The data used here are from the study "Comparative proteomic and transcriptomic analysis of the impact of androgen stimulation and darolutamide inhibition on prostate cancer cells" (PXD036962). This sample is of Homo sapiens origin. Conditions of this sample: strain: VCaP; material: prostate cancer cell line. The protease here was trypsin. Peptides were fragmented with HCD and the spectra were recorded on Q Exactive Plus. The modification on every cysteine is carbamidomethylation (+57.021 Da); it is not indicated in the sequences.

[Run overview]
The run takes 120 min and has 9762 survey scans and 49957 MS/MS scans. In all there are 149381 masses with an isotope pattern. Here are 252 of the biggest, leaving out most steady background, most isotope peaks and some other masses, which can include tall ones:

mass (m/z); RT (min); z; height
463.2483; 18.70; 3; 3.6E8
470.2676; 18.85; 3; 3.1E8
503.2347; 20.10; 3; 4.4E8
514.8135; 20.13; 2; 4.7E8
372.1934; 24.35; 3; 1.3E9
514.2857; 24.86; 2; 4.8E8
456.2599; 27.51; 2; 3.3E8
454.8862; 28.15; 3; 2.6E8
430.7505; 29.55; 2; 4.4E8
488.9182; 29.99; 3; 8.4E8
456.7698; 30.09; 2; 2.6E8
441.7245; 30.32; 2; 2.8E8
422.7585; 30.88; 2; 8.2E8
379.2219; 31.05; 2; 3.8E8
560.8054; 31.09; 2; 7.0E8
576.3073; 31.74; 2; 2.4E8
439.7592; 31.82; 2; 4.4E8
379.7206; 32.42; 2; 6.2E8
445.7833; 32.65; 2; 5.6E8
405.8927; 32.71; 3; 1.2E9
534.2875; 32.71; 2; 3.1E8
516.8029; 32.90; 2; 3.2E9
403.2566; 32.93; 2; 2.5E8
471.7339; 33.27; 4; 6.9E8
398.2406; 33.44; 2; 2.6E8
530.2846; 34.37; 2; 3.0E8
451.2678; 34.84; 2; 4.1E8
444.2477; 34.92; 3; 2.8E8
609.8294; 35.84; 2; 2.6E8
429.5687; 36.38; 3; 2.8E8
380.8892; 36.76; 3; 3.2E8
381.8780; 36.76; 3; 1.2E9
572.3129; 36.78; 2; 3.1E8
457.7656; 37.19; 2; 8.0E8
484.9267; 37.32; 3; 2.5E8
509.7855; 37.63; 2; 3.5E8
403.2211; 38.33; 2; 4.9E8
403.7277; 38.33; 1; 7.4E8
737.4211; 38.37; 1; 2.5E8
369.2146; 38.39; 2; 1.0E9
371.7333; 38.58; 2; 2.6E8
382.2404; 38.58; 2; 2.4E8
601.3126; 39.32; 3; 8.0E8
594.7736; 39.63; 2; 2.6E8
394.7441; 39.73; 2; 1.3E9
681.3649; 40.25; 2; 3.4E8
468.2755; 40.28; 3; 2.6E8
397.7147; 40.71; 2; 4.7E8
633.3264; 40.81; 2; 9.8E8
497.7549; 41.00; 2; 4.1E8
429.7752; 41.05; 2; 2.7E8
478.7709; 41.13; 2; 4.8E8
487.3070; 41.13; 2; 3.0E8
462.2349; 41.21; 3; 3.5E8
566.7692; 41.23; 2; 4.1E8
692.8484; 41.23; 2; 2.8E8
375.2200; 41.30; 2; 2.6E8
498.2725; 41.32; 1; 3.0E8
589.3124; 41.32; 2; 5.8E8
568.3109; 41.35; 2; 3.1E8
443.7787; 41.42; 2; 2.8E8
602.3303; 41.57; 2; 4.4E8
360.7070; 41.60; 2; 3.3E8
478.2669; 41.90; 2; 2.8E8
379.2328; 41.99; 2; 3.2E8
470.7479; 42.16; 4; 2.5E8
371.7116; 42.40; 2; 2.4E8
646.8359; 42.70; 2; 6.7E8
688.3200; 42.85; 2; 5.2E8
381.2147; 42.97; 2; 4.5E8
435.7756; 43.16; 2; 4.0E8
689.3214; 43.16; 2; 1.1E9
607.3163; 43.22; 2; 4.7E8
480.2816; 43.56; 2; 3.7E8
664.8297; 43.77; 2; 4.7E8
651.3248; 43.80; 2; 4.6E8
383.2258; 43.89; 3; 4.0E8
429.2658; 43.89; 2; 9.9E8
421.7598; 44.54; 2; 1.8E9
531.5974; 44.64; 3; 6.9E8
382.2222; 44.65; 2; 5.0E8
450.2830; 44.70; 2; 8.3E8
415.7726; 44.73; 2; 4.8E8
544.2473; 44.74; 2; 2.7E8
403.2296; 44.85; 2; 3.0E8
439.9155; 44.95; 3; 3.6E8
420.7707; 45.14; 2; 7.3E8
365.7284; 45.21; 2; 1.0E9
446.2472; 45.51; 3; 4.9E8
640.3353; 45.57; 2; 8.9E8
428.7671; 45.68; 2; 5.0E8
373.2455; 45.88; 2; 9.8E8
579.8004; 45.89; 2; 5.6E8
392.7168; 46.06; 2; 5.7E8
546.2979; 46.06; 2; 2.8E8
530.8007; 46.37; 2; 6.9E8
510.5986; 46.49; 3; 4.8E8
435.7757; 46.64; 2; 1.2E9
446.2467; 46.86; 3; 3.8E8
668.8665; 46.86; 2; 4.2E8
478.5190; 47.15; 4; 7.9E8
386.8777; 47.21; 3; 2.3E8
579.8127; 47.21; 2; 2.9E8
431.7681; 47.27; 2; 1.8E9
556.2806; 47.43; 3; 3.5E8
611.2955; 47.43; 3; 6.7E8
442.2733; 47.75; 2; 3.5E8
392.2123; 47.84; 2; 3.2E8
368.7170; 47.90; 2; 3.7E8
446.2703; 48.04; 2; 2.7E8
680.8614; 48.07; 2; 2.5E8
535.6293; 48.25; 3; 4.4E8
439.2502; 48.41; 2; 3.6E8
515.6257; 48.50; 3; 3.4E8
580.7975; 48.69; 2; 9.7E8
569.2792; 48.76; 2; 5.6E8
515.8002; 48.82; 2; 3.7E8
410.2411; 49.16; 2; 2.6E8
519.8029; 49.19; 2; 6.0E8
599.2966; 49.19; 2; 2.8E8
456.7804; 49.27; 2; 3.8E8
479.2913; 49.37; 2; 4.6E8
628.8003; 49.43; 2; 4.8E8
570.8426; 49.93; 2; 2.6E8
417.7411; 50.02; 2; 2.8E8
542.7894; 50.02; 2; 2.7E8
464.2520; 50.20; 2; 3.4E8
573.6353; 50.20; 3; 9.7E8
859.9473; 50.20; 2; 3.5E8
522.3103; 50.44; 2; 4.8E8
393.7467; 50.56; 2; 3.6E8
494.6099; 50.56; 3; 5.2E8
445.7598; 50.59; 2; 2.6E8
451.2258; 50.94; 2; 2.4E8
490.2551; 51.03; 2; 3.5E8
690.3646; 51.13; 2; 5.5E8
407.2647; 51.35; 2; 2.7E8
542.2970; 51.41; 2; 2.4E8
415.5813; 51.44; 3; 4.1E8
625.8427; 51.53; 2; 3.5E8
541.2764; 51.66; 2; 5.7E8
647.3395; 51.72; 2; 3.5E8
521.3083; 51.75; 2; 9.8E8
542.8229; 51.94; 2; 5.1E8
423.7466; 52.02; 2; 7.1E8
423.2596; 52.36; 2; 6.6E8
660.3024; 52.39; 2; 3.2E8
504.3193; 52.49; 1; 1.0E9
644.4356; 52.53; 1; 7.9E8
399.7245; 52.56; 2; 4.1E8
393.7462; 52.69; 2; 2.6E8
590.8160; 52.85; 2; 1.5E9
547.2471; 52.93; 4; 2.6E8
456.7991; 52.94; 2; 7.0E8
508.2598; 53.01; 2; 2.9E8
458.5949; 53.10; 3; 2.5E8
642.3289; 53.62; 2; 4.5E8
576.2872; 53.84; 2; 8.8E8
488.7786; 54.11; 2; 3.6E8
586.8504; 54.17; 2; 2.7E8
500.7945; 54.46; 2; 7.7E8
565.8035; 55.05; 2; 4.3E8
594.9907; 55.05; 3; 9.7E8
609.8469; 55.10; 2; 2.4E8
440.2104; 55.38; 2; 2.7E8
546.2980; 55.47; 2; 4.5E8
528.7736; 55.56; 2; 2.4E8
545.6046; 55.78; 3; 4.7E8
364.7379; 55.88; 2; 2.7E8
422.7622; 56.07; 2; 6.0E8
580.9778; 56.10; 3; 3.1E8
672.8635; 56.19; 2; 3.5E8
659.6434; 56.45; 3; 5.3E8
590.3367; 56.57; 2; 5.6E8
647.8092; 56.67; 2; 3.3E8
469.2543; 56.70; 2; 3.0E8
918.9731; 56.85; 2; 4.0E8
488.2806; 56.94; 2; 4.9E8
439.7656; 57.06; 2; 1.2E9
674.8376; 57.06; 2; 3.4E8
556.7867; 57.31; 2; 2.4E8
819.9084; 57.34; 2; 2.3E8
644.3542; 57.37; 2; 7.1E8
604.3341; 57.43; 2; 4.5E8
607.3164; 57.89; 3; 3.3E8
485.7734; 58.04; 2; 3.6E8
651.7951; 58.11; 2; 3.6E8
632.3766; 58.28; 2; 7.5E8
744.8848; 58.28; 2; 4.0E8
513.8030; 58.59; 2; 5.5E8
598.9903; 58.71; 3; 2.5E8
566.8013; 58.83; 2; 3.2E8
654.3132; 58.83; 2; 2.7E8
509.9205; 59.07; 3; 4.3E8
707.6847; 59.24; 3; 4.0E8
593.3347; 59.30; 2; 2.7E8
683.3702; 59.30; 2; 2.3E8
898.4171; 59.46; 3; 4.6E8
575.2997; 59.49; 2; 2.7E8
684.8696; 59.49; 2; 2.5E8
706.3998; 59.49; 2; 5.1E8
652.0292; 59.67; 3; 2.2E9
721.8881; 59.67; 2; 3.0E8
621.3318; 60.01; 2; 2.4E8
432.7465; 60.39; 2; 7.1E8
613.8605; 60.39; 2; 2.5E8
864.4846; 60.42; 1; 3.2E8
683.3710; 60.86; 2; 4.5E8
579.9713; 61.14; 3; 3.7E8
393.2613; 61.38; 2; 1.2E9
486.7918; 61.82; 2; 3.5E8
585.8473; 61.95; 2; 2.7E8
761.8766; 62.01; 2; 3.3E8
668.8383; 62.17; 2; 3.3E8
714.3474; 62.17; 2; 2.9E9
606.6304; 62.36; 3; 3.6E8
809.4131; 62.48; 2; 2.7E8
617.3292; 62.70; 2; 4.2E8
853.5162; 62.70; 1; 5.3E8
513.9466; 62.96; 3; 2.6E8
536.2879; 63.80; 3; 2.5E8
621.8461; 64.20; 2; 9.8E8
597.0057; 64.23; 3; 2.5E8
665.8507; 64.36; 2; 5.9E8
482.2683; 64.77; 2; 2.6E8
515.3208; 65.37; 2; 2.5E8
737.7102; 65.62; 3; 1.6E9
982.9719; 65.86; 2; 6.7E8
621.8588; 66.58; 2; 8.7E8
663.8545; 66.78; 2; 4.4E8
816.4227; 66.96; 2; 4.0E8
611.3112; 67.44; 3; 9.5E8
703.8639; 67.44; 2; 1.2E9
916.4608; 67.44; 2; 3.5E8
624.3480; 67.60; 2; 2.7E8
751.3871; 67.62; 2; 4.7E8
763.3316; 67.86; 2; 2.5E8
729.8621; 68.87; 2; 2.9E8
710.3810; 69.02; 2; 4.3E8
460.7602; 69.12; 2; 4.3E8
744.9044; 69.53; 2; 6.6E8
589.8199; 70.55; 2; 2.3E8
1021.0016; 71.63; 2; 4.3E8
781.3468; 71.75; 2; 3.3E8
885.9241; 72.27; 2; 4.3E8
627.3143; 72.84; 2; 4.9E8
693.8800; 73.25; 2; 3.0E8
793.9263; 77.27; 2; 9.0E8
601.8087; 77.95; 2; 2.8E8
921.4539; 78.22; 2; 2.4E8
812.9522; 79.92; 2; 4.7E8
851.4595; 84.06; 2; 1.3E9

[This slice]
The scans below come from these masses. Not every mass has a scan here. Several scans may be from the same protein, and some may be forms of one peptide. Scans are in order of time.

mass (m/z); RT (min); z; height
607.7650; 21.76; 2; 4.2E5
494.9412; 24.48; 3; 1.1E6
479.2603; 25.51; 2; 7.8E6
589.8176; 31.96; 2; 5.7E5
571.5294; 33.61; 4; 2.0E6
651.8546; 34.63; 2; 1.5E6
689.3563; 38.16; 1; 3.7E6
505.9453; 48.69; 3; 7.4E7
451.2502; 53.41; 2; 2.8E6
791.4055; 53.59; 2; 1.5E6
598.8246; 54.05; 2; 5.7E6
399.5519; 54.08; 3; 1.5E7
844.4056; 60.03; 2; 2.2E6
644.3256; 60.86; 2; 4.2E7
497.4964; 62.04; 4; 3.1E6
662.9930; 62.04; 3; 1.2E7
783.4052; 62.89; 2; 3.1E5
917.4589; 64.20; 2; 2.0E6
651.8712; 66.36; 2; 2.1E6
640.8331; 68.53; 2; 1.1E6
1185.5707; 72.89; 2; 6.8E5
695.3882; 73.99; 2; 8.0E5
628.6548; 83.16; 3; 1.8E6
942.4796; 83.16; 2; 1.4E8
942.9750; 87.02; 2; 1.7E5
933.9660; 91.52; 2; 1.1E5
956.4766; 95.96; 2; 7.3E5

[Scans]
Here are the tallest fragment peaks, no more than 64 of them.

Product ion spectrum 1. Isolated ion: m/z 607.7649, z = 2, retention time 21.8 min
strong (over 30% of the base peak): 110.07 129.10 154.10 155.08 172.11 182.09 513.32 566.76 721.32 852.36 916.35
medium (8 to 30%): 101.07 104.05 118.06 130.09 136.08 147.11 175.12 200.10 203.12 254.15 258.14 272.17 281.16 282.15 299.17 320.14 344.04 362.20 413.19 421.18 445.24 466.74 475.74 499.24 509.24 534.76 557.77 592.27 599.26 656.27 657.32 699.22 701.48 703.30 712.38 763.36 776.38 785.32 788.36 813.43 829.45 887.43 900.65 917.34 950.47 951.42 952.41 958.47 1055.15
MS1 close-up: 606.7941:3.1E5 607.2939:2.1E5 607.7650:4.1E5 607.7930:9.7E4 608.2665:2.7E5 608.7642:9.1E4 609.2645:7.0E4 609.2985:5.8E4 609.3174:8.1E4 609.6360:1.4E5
Top candidate: QAVMEM[Oxidation]M[Oxidation]SQK (0.99)
Fragment ions:
y1	147.11
y3	362.20
y4	509.24
y5	656.27
y6	785.32
y7	916.35
b2	200.10
b3	299.17
y1-18	129.10
y1-17	130.09
y2-17	258.14
y4-64	445.24
y5-64	592.27
y6-64	721.32
y7-64	852.36
y8-64	951.42
b2-18	182.09
b3-18	281.16
b3-17	282.15
a1	101.07
a2	172.11
immonium M	104.05

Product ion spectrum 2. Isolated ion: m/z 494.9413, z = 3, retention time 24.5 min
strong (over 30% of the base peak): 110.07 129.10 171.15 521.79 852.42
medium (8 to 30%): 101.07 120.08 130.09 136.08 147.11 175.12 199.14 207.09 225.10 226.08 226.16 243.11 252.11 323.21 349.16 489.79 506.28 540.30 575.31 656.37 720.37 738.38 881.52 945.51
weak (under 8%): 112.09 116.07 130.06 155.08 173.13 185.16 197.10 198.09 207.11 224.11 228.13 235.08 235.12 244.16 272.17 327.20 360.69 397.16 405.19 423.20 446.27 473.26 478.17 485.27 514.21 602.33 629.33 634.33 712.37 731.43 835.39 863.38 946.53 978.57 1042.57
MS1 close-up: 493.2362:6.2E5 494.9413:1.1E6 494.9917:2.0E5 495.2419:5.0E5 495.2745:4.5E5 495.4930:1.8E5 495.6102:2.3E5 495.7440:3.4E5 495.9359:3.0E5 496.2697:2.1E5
Top candidate: VVQNPPKPVM[Oxidation]TTR (0.99)
Fragment ions:
y1	175.12
y6	720.37
y6(2+)	360.69
y8	945.51
y8(2+)	473.26
y9	1042.57
y9(2+)	521.79
b2	199.14
b3	327.20
y6-64	656.37
y8-64	881.52
y9-64	978.57
y9-64(2+)	489.79
y11-17(2+)	634.33
a2	171.15
internal PPK	323.21
immonium Q	101.07
immonium R-17	112.09

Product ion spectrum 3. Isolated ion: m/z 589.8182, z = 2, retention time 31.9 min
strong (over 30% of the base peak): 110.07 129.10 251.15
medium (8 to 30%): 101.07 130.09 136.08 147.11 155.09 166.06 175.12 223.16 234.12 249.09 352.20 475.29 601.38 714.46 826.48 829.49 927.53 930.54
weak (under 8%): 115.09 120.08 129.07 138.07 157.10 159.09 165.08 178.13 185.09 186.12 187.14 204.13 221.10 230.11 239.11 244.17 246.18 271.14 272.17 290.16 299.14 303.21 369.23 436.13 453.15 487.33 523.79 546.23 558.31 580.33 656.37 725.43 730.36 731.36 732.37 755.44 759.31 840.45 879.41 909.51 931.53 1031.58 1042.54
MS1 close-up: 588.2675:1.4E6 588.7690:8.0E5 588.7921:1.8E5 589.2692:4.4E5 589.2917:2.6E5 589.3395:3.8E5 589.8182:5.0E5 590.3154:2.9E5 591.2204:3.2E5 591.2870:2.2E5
Top candidate: M[Oxidation]TTDINALKR (0.99)
Fragment ions:
y1	175.12
y2	303.21
y4	487.33
y5	601.38
y6	714.46
y7	829.49
y8	930.54
y9	1031.58
b2	249.09
b2-64	185.09
a2	221.10

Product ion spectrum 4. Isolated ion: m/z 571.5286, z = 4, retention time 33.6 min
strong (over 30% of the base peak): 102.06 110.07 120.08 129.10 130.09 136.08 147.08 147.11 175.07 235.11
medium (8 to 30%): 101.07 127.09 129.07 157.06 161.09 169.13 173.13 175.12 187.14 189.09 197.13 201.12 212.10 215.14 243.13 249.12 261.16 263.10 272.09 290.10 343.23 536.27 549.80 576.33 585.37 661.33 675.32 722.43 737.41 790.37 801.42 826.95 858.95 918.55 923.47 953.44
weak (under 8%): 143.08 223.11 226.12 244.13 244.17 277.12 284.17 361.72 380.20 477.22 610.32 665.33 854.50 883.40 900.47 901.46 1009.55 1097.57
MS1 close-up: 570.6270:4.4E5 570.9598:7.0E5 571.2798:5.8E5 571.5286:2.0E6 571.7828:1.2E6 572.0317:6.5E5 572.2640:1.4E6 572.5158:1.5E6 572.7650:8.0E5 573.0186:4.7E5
Top candidate: SSDFEDSAHLM[Oxidation]QPVHNKPVK isolated at M+1 (0.90)
Fragment ions:
y1	147.11
y3	343.23
y5	585.37
y6	722.43
y6(2+)	361.72
y8	918.55
y15(2+)	858.95
y16(2+)	923.47
b2	175.07
b3	290.10
y1-18	129.10
y1-17	130.09
y15-64(2+)	826.95
b2-18	157.06
b3-18	272.09
a2	147.08
internal HNK	380.20
internal PVHNK	576.33
immonium Q	101.07
immonium E	102.06
immonium H	110.07
immonium F	120.08

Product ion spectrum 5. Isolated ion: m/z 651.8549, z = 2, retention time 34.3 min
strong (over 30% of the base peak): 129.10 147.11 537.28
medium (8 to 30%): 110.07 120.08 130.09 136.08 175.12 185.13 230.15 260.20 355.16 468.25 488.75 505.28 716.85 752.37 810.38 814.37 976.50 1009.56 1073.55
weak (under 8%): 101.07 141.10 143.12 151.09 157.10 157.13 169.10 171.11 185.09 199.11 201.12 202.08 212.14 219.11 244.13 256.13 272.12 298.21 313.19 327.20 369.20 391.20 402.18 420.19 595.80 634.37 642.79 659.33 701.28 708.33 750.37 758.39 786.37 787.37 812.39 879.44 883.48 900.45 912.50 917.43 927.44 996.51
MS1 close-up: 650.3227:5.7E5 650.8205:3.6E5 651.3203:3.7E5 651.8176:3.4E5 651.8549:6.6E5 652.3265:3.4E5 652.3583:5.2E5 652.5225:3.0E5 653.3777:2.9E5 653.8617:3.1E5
Top candidate: KTPPTM[Oxidation]EEILK (0.99)
Fragment ions:
y1	147.11
y2	260.20
y7	879.44
y8	976.50
y8(2+)	488.75
y9	1073.55
y9(2+)	537.28
b2	230.15
b3	327.20
y1-18	129.10
y1-17	130.09
y9-64	1009.56
y9-64(2+)	505.28
b2-18	212.14
internal PPTM[Oxidation]EE	701.28

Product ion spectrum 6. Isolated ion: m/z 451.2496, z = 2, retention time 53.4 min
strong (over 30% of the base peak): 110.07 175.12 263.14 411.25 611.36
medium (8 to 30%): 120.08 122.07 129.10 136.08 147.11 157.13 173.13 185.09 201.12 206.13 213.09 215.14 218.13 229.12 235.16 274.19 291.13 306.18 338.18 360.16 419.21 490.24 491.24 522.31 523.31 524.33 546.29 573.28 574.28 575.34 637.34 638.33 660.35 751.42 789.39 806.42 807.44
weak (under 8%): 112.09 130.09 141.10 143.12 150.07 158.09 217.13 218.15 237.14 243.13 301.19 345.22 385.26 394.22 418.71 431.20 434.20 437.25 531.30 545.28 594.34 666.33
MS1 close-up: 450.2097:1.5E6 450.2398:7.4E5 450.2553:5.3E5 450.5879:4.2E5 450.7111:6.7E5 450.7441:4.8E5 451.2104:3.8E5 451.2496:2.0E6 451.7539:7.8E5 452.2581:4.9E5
Top candidate: [Formyl]-YVSLHVR (0.85)
Fragment ions:
y1	175.12
y2	274.19
y3	411.25
y4	524.33
y5	611.36
y5(2+)	306.18
b2	291.13
y1-17	158.09
y3-17	394.22
y5-17	594.34
b3-18	360.16
a2	263.14
internal SL-28	173.13
internal SL	201.12
internal HV	237.14
internal SLH	338.18
internal VSLH	437.25
immonium H	110.07
immonium R-17	112.09
immonium Y	136.08

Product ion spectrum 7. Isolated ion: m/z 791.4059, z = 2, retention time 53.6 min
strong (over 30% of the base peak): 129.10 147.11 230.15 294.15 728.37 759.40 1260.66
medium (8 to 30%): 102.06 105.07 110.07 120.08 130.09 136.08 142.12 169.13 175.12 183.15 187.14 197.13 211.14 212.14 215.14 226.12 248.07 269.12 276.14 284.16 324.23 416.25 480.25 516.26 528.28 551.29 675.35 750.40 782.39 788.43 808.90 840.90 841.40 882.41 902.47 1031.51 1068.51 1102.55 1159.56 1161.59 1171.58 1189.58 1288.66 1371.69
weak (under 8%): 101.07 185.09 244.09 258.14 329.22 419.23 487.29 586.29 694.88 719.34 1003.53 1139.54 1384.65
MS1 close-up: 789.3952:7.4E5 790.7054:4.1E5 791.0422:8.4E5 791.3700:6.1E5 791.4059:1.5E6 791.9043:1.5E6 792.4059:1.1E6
Top candidate: ERIEFLNEASVM[Oxidation]K (0.98)
Fragment ions:
y1	147.11
y2	294.15
y4	480.25
y5	551.29
b4	528.28
b5	675.35
b6	788.43
b7	902.47
b8	1031.51
b8(2+)	516.26
b9	1102.55
b10	1189.58
b11	1288.66
y1-18	129.10
y1-17	130.09
y2-64	230.15
y2-18	276.14
y3-64	329.22
y4-64	416.25
y5-64	487.29
b2-17	269.12
b10-18	1171.58
b10-18(2+)	586.29
b12-64	1371.69
a1	102.06
a8	1003.53
a10	1161.59
a11	1260.66
precursor-64(2+)	759.40
precursor-18(2+)	782.39
internal ASV	258.14
immonium F	120.08

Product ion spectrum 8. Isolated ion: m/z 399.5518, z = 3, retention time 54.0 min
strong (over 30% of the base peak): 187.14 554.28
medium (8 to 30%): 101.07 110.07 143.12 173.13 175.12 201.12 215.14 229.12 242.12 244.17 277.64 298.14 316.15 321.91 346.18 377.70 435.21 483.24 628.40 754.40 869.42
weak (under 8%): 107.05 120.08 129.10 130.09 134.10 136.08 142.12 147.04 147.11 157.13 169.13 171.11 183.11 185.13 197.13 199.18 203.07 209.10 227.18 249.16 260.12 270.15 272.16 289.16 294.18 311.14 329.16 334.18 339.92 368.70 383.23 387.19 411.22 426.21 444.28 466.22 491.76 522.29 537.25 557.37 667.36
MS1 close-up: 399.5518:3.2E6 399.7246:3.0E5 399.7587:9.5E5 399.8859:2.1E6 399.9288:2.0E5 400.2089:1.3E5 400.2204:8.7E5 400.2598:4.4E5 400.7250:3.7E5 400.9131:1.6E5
Top candidate: TLLDSIAHGNR (0.99)
Fragment ions:
y1	175.12
y2	289.16
y3	346.18
y4	483.24
y4(2+)	242.12
y5	554.28
y5(2+)	277.64
y6	667.36
y6(2+)	334.18
y7	754.40
y7(2+)	377.70
y8	869.42
y8(2+)	435.21
y9(2+)	491.76
b2	215.14
y3-17	329.16
y4-17	466.22
y5-17	537.25
y7-18(2+)	368.70
y8-18(2+)	426.21
b2-18	197.13
a2	187.14
internal IA-28	157.13
internal SI-28	173.13
internal SI-18	183.11
internal IA	185.13
internal LL-28	199.18
internal SI	201.12
internal DS	203.07
internal AH	209.10
internal LL	227.18
internal LD	229.12
internal SIA	272.16
internal LDS-18	298.14
internal LDS	316.15
internal DSIA	387.19
immonium H	110.07

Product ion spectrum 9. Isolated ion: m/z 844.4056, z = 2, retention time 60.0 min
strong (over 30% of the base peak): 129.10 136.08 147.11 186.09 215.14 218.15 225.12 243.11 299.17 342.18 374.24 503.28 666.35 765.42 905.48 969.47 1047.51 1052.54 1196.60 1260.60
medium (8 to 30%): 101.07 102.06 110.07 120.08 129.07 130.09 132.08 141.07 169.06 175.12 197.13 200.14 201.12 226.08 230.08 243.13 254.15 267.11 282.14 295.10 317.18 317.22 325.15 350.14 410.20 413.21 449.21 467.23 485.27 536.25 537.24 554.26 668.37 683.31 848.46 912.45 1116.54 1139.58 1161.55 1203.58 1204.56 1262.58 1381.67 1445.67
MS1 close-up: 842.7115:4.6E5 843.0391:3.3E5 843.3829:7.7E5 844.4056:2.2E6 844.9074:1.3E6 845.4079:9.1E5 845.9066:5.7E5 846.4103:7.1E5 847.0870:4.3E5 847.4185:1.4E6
Top candidate: ELGQGSFGM[Oxidation]VYEGVAK (0.99)
Fragment ions:
y1	147.11
y2	218.15
y3	317.22
y4	374.24
y5	503.28
y6	666.35
y7	765.42
y8	912.45
y9	969.47
y10	1116.54
y11	1203.58
y12	1260.60
y14	1445.67
b2	243.13
y1-18	129.10
y1-17	130.09
y2-18	200.14
y2-17	201.12
y5-18	485.27
y8-64	848.46
y9-64	905.48
y10-64	1052.54
y11-64	1139.58
y12-64	1196.60
y14-64	1381.67
b2-18	225.12
b3-18	282.14
b4-18	410.20
b5-18	467.23
b6-18	554.26
a1	102.06
a2	215.14
internal GQ	186.09
internal GQG	243.11
internal LGQ	299.17
internal YEG	350.14
internal VYEG	449.21
immonium Q	101.07
immonium F	120.08
immonium Y	136.08

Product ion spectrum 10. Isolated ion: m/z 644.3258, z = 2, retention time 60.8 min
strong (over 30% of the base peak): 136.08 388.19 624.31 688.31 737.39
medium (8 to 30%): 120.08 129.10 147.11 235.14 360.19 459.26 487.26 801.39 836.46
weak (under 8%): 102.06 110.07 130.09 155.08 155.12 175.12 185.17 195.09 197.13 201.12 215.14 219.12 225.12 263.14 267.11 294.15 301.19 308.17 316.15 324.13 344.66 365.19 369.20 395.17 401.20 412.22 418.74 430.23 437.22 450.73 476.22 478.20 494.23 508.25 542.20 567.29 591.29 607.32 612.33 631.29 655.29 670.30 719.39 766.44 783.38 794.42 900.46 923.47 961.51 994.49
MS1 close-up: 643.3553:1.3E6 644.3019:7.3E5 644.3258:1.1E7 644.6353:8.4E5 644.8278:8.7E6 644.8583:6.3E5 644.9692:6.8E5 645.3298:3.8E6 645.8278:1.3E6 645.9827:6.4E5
Top candidate: [Gln->pyro-Glu]-QLYVLGHEAM[Oxidation]K (0.99)
Fragment ions:
y1	147.11
y2	294.15
y3	365.19
y4	494.23
y5	631.29
y5(2+)	316.15
y6	688.31
y6(2+)	344.66
y7	801.39
y7(2+)	401.20
y8	900.46
y8(2+)	450.73
b2	225.12
b3	388.19
b4	487.26
b7	794.42
b8	923.47
b9	994.49
y1-18	129.10
y1-17	130.09
y3-64	301.19
y4-64	430.23
y4-18	476.22
y5-64	567.29
y6-64	624.31
y6-18	670.30
y7-64	737.39
y7-18	783.38
y7-64(2+)	369.20
y8-64	836.46
y8-64(2+)	418.74
a2	197.13
a3	360.19
a4	459.26
precursor-64(2+)	612.33
internal GH	195.09
internal YV-28	235.14
internal YV	263.14
internal HE	267.11
internal LGH	308.17
internal GHE	324.13
internal GHEA	395.17
internal LGHE	437.22
immonium E	102.06
immonium H	110.07
immonium Y	136.08

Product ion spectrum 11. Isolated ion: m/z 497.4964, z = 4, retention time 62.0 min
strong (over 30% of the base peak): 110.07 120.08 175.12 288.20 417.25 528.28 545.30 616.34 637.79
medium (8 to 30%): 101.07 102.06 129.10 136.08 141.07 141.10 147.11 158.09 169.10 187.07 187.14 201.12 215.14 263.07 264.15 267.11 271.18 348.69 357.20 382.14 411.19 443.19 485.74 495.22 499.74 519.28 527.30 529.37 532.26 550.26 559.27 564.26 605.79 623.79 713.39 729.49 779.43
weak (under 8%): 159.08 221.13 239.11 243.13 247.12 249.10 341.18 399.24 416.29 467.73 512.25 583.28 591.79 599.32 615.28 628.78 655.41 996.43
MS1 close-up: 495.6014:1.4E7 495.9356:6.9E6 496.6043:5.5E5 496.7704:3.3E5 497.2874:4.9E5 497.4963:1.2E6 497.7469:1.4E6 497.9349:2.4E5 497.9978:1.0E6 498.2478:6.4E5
Top candidate: HEDLKDM[Oxidation]LEFPAQELR (0.99)
Fragment ions:
y1	175.12
y2	288.20
y3	417.25
y4	545.30
y5	616.34
y6	713.39
y6(2+)	357.20
b2	267.11
b3	382.14
b4	495.22
b7(2+)	443.19
b8(2+)	499.74
b9(2+)	564.26
b10(2+)	637.79
y1-17	158.09
y2-17	271.18
y3-18	399.24
y4-18	527.30
y4-17	528.28
y4-18(2+)	264.15
y5-17	599.32
y6-17(2+)	348.69
b2-18	249.10
b10-18(2+)	628.78
a2	239.11
internal PA-28	141.10
internal PA	169.10
internal LE-28	215.14
internal LE	243.13
internal DM[Oxidation]	263.07
immonium Q	101.07
immonium E	102.06
immonium H	110.07
immonium F	120.08

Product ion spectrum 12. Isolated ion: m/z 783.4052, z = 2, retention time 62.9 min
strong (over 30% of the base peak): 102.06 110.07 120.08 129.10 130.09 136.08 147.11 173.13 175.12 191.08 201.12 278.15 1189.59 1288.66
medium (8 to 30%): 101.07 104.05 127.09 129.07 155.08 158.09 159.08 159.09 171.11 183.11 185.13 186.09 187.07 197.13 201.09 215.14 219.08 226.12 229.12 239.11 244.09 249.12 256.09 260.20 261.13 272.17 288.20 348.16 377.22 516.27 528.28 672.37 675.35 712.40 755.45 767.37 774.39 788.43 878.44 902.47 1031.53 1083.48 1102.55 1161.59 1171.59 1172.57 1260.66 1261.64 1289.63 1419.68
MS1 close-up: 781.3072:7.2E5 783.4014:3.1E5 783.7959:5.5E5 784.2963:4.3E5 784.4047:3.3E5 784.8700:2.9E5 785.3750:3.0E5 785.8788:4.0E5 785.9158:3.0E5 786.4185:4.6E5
Relative to scan 7, the neutral mass is about 16.00 Da lighter. Shared peaks include scan 7's b6, b7, b8, b8(2+), b9, b10, b11 and y1. Shifted by that mass: that scan's y2 to 278.15.
Top candidate: ERIEFLNEASVMK (0.95)
Fragment ions:
y1	147.11
y2	278.15
y3	377.22
b4	528.28
b5	675.35
b6	788.43
b7	902.47
b8	1031.53
b8(2+)	516.27
b9	1102.55
b10	1189.59
b11	1288.66
b12	1419.68
y1-18	129.10
y1-17	130.09
y2-17	261.13
b10-18	1171.59
b10-17	1172.57
a1	102.06
a10	1161.59
a11	1260.66
precursor-18(2+)	774.39
immonium M	104.05
immonium F	120.08

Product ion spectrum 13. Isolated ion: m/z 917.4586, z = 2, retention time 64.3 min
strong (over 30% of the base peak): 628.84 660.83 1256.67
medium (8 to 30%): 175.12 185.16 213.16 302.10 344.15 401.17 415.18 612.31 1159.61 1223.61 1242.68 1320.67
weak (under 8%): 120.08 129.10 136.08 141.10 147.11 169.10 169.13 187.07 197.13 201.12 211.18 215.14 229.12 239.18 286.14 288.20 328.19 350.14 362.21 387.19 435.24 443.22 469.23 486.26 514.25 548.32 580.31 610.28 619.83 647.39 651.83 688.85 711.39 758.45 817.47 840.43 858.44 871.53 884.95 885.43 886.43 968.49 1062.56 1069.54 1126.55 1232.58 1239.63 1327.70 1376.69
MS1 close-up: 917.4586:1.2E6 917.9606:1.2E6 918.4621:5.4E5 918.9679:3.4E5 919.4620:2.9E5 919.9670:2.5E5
Top candidate: VLDDAPPGTQEYIM[Oxidation]LR (0.99)
Fragment ions:
y1	175.12
y2	288.20
y3	435.24
y4	548.32
y5	711.39
y6	840.43
y7	968.49
y8	1069.54
y9	1126.55
y10	1223.61
y10(2+)	612.31
y11	1320.67
y11(2+)	660.83
b2	213.16
b3	328.19
b4	443.22
b5	514.25
y5-64	647.39
y9-64	1062.56
y10-64	1159.61
y10-64(2+)	580.31
y11-64	1256.67
y11-64(2+)	628.84
y11-18(2+)	651.83
y12-64	1327.70
a2	185.16
a5	486.26
internal AP-28	141.10
internal AP	169.10
internal DA	187.07
internal LD-28	201.12
internal LD	229.12
internal DDA	302.10
internal LDD	344.15
internal LDDA	415.18
internal PPGTQE	610.28
immonium Y	136.08

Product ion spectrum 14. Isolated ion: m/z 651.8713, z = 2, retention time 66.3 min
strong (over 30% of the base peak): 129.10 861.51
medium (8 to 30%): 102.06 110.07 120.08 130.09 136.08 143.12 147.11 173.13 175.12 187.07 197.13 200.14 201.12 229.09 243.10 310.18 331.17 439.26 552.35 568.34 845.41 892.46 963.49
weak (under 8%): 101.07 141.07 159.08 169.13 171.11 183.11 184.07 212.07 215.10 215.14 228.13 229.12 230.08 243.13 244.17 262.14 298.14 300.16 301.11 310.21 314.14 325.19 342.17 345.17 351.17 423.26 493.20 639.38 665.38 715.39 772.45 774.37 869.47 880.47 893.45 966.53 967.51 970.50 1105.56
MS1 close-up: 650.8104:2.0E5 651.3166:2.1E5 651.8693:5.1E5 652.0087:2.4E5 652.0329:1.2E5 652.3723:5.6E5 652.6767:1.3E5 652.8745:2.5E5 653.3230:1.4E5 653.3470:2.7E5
Top candidate: [Formyl]-DVAKPVIELYK (0.80)
Fragment ions:
y1	147.11
y2	310.18
y3	423.26
y5	665.38
y7	861.51
b2	243.10
b3	314.14
b8	880.47
y1-18	129.10
y1-17	130.09
a2	215.10
internal PVI	310.21
internal PVIE	439.26
immonium E	102.06
immonium Y	136.08

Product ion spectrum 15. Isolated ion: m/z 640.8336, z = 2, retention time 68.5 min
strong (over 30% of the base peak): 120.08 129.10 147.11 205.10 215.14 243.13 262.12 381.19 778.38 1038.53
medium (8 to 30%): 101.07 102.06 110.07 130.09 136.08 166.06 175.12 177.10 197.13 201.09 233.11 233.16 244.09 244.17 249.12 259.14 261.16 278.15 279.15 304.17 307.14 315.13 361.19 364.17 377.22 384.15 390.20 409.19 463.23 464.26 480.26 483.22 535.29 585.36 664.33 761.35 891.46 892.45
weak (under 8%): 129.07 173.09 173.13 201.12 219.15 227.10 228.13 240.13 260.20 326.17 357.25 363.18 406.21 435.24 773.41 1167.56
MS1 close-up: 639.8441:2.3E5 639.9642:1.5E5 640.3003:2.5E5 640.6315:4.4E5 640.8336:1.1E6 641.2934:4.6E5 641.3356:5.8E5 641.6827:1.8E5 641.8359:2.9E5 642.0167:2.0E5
Relative to scan 12, this peptide measures about 285.14 Da lighter. The peaks in common include that scan's y1, y2 and y3. Shifted by that mass: scan 12's b4 to 243.13 (b2 here), b5 to 390.20 (b3 here).
Top candidate: IEFLNEASVMK (0.99)
Fragment ions:
y1	147.11
y2	278.15
y3	377.22
y4	464.26
y5	535.29
y6	664.33
y7	778.38
y8	891.46
y9	1038.53
y10	1167.56
b2	243.13
b3	390.20
y1-18	129.10
y1-17	130.09
y5-18(2+)	259.14
y7-17	761.35
a2	215.14
internal EA-28	173.09
internal EA	201.09
internal LN	228.13
internal FL-28	233.16
internal NE	244.09
internal FL	261.16
internal NEA	315.13
immonium E	102.06
immonium F	120.08

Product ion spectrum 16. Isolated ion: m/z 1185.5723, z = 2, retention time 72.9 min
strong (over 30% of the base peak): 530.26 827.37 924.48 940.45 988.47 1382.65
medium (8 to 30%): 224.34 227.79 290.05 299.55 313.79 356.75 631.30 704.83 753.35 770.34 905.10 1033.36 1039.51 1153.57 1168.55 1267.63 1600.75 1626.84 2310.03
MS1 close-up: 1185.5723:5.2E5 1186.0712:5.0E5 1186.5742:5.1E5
Top candidate: [Gln->pyro-Glu]-QYGTISHGIVEVDPM[Oxidation]LTPEER (0.90)
Fragment ions:
y4	530.26
y5	631.30
y8	988.47
b7	770.34
b8	827.37
b9	940.45
b10	1039.51
b11	1168.55
b12	1267.63
b13	1382.65
y8-64	924.48
precursor-64(2+)	1153.57

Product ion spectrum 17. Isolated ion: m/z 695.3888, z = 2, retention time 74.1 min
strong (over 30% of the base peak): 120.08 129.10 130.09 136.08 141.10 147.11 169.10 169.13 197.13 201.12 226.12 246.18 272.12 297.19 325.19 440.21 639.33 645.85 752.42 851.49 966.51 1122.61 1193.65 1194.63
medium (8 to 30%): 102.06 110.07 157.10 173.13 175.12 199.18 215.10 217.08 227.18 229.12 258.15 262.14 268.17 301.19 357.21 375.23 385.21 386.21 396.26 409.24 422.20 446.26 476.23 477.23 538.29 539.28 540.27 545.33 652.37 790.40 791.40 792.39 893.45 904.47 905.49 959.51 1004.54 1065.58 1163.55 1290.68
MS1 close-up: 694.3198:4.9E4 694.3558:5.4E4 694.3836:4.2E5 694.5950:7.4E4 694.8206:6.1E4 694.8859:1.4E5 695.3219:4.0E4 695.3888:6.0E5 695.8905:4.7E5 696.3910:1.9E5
Top candidate: VPAGVDVITEYVK (0.99)
Fragment ions:
y1	147.11
y2	246.18
y3	409.24
y4	538.29
y5	639.33
y6	752.42
y7	851.49
y8	966.51
y9	1065.58
y10	1122.61
y11	1193.65
y12	1290.68
y12(2+)	645.85
b2	197.13
b3	268.17
b4	325.19
b6	539.28
y1-18	129.10
y1-17	130.09
a2	169.13
a4	297.19
internal PA-28	141.10
internal GV	157.10
internal PA	169.10
internal VD	215.10
internal PAG	226.12
internal GVD	272.12
internal PAGVD	440.21
immonium E	102.06
immonium Y	136.08

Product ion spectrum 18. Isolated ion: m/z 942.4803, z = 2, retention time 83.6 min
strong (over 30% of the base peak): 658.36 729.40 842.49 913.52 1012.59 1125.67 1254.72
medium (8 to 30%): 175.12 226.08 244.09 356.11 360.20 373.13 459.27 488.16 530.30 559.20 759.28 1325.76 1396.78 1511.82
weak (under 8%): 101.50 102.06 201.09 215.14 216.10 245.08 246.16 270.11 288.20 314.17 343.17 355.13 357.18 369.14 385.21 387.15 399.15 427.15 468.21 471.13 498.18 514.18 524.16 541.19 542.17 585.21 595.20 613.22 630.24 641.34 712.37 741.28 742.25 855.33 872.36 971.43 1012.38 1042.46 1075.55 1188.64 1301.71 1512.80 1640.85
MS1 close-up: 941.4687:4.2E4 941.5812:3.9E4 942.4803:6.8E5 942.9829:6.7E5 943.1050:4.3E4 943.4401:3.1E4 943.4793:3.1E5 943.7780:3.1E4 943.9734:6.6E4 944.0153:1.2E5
Top candidate: NEEDAAELVALAQAVNAR (0.99)
Fragment ions:
y1	175.12
y2	246.16
y3	360.20
y4	459.27
y5	530.30
y6	658.36
y7	729.40
y8	842.49
y9	913.52
y10	1012.59
y11	1125.67
y12	1254.72
y13	1325.76
y14	1396.78
y15	1511.82
y16	1640.85
b2	244.09
b3	373.13
b4	488.16
b5	559.20
b6	630.24
b7	759.28
b8	872.36
b9	971.43
b10	1042.46
y3-17	343.17
y6-17	641.34
y7-17	712.37
b2-18	226.08
b3-18	355.13
b3-17	356.11
b4-17	471.13
b5-18	541.19
b5-17	542.17
b6-17	613.22
b7-18	741.28
b7-17	742.25
b8-17	855.33
a2	216.10
internal AE	201.09
internal ED	245.08
internal AEL	314.17
internal AAEL	385.21
internal EDAA	387.15
immonium E	102.06

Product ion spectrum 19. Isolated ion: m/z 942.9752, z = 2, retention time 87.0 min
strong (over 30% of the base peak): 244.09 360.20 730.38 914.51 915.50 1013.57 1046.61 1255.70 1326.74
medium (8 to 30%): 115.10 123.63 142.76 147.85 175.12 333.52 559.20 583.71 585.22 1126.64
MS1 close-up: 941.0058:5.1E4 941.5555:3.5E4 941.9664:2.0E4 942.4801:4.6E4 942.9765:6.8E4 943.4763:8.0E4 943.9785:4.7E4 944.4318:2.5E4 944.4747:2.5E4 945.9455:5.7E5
Compared with scan 18, this peptide measures about 0.99 Da heavier. Recurring here: scan 18's b2, b5, y1 and y3. Moved by the same mass: that scan's y7 to 730.38, y9 to 914.51, y10 to 1013.57, y11 to 1126.64, y12 to 1255.70.
Top candidate: NEEDAAELVALAQ[Deamidated]AVNAR (0.80); or NEEDAAELVALAQAVN[Deamidated]AR (0.10)
These differ only in where the modification sits.
Fragment ions under the best match:
y1	175.12
y3	360.20
y7	730.38
y9	914.51
y10	1013.57
y11	1126.64
y12	1255.70
y13	1326.74
b2	244.09
b5	559.20

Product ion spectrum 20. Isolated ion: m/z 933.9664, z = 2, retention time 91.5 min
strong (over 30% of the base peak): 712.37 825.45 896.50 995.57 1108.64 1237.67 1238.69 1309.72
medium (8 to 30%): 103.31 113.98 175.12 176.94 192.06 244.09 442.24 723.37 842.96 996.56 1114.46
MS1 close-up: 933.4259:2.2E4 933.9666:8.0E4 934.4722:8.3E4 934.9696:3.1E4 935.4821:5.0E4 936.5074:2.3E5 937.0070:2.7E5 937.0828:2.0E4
Compared with scan 18, this peptide measures about 17.03 Da lighter. The peaks in common include scan 18's b2 and y1. Shifted by that mass: that scan's y4 to 442.24, y7 to 712.37, y8 to 825.45, y9 to 896.50, y10 to 995.57.
Top candidate: NEEDAAELVALAQAVN[Ammonia-loss]AR (0.70)
Fragment ions:
y1	175.12
y4	442.24
y7	712.37
y8	825.45
y9	896.50
y10	995.57
y11	1108.64
y12	1237.67
b2	244.09

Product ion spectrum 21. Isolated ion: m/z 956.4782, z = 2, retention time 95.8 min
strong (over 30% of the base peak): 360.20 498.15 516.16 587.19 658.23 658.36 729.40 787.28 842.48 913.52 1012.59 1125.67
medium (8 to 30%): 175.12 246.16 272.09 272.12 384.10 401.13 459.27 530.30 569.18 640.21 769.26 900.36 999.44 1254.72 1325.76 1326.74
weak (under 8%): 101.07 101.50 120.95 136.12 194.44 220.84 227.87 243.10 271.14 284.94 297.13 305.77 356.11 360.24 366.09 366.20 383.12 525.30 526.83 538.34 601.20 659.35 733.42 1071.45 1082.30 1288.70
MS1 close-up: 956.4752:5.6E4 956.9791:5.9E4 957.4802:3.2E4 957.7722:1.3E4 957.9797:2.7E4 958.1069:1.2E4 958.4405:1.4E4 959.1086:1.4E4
Against scan 18, this peptide measures about 28.00 Da heavier. The peaks in common include that scan's y6, y7, y8, y9, y10, y11, y12 and y13. Shifted by that mass: scan 18's b2 to 272.09, b3 to 401.13, b4 to 516.16, b5 to 587.19, b6 to 658.23.
Top candidate: [Formyl]-NEEDAAELVALAQAVNAR (0.90)
Fragment ions:
y1	175.12
y2	246.16
y3	360.20
y4	459.27
y5	530.30
y6	658.36
y7	729.40
y8	842.48
y9	913.52
y10	1012.59
y11	1125.67
y12	1254.72
y13	1325.76
b2	272.09
b3	401.13
b4	516.16
b5	587.19
b6	658.23
b7	787.28
b8	900.36
b3-18	383.12
b3-17	384.10
b4-18	498.15
b5-18	569.18
b6-18	640.21
b7-18	769.26
internal AQA	271.14
immonium Q	101.07

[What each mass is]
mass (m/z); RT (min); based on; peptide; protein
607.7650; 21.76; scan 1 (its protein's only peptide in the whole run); QAVMEM[Oxidation]M[Oxidation]SQK; PFDN5 (rests on one peptide)
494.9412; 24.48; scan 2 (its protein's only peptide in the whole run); VVQNPPKPVM[Oxidation]TTR; FNBP4 (rests on one peptide)
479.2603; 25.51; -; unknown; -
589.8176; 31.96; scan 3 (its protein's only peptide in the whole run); M[Oxidation]TTDINALKR; TBC1D30 (rests on one peptide)
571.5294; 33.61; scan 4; SSDFEDSAHLM[Oxidation]QPVHNKPVK isolated at M+1; DUSP11
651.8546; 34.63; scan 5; KTPPTM[Oxidation]EEILK; NDUFAF2
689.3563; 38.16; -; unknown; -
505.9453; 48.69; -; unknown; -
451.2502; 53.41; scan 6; [Formyl]-YVSLHVR; NAA10 (or a close relative)
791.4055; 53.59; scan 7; ERIEFLNEASVM[Oxidation]K; IGF1R (or a close relative)
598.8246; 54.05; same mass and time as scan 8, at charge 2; TLLDSIAHGNR; ERVK-5
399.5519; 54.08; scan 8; TLLDSIAHGNR; ERVK-5
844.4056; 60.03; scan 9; ELGQGSFGM[Oxidation]VYEGVAK; IGF1R
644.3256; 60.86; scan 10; [Gln->pyro-Glu]-QLYVLGHEAM[Oxidation]K; UBA1
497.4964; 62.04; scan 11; HEDLKDM[Oxidation]LEFPAQELR; SUPT5H
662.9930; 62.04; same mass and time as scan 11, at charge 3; HEDLKDM[Oxidation]LEFPAQELR; SUPT5H
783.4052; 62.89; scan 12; ERIEFLNEASVMK; IGF1R (or a close relative)
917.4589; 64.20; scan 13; VLDDAPPGTQEYIM[Oxidation]LR; FGF13
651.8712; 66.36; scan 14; [Formyl]-DVAKPVIELYK (uncertain); AK4, if the peptide is right
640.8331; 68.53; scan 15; IEFLNEASVMK; IGF1R (or a close relative)
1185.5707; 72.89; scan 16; [Gln->pyro-Glu]-QYGTISHGIVEVDPM[Oxidation]LTPEER; APLP2
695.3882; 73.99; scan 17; VPAGVDVITEYVK; ERVK-5
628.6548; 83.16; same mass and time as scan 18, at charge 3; NEEDAAELVALAQAVNAR; UBA1
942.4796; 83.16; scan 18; NEEDAAELVALAQAVNAR; UBA1
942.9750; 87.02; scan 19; NEEDAAELVALAQ[Deamidated]AVNAR (site uncertain); UBA1
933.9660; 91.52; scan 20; NEEDAAELVALAQAVN[Ammonia-loss]AR (uncertain); UBA1, if the peptide is right
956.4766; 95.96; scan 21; [Formyl]-NEEDAAELVALAQAVNAR; UBA1

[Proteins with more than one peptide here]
- Scans 7, 9, 12 and 15: 3 peptides of Insulin-like growth factor 1 receptor (IGF1R, P08069). These scans cover residues 1004-1019 and 1043-1055 of its 1367 residues. 2 of the peptides could also come from a close relative.
- Scans 8 and 17: 2 peptides of Endogenous retrovirus group K member 5 Gag polyprotein (ERVK-5, Q9HDB9). These scans cover residues 334-344 and 498-510 of its 667 residues.
- Scans 10, 18, 19 and 21: 2 peptides of Ubiquitin-like modifier-activating enzyme 1 (UBA1, P22314). These scans cover residues 58-68 and 351-368 of its 1058 residues. Scan 20 may belong here too.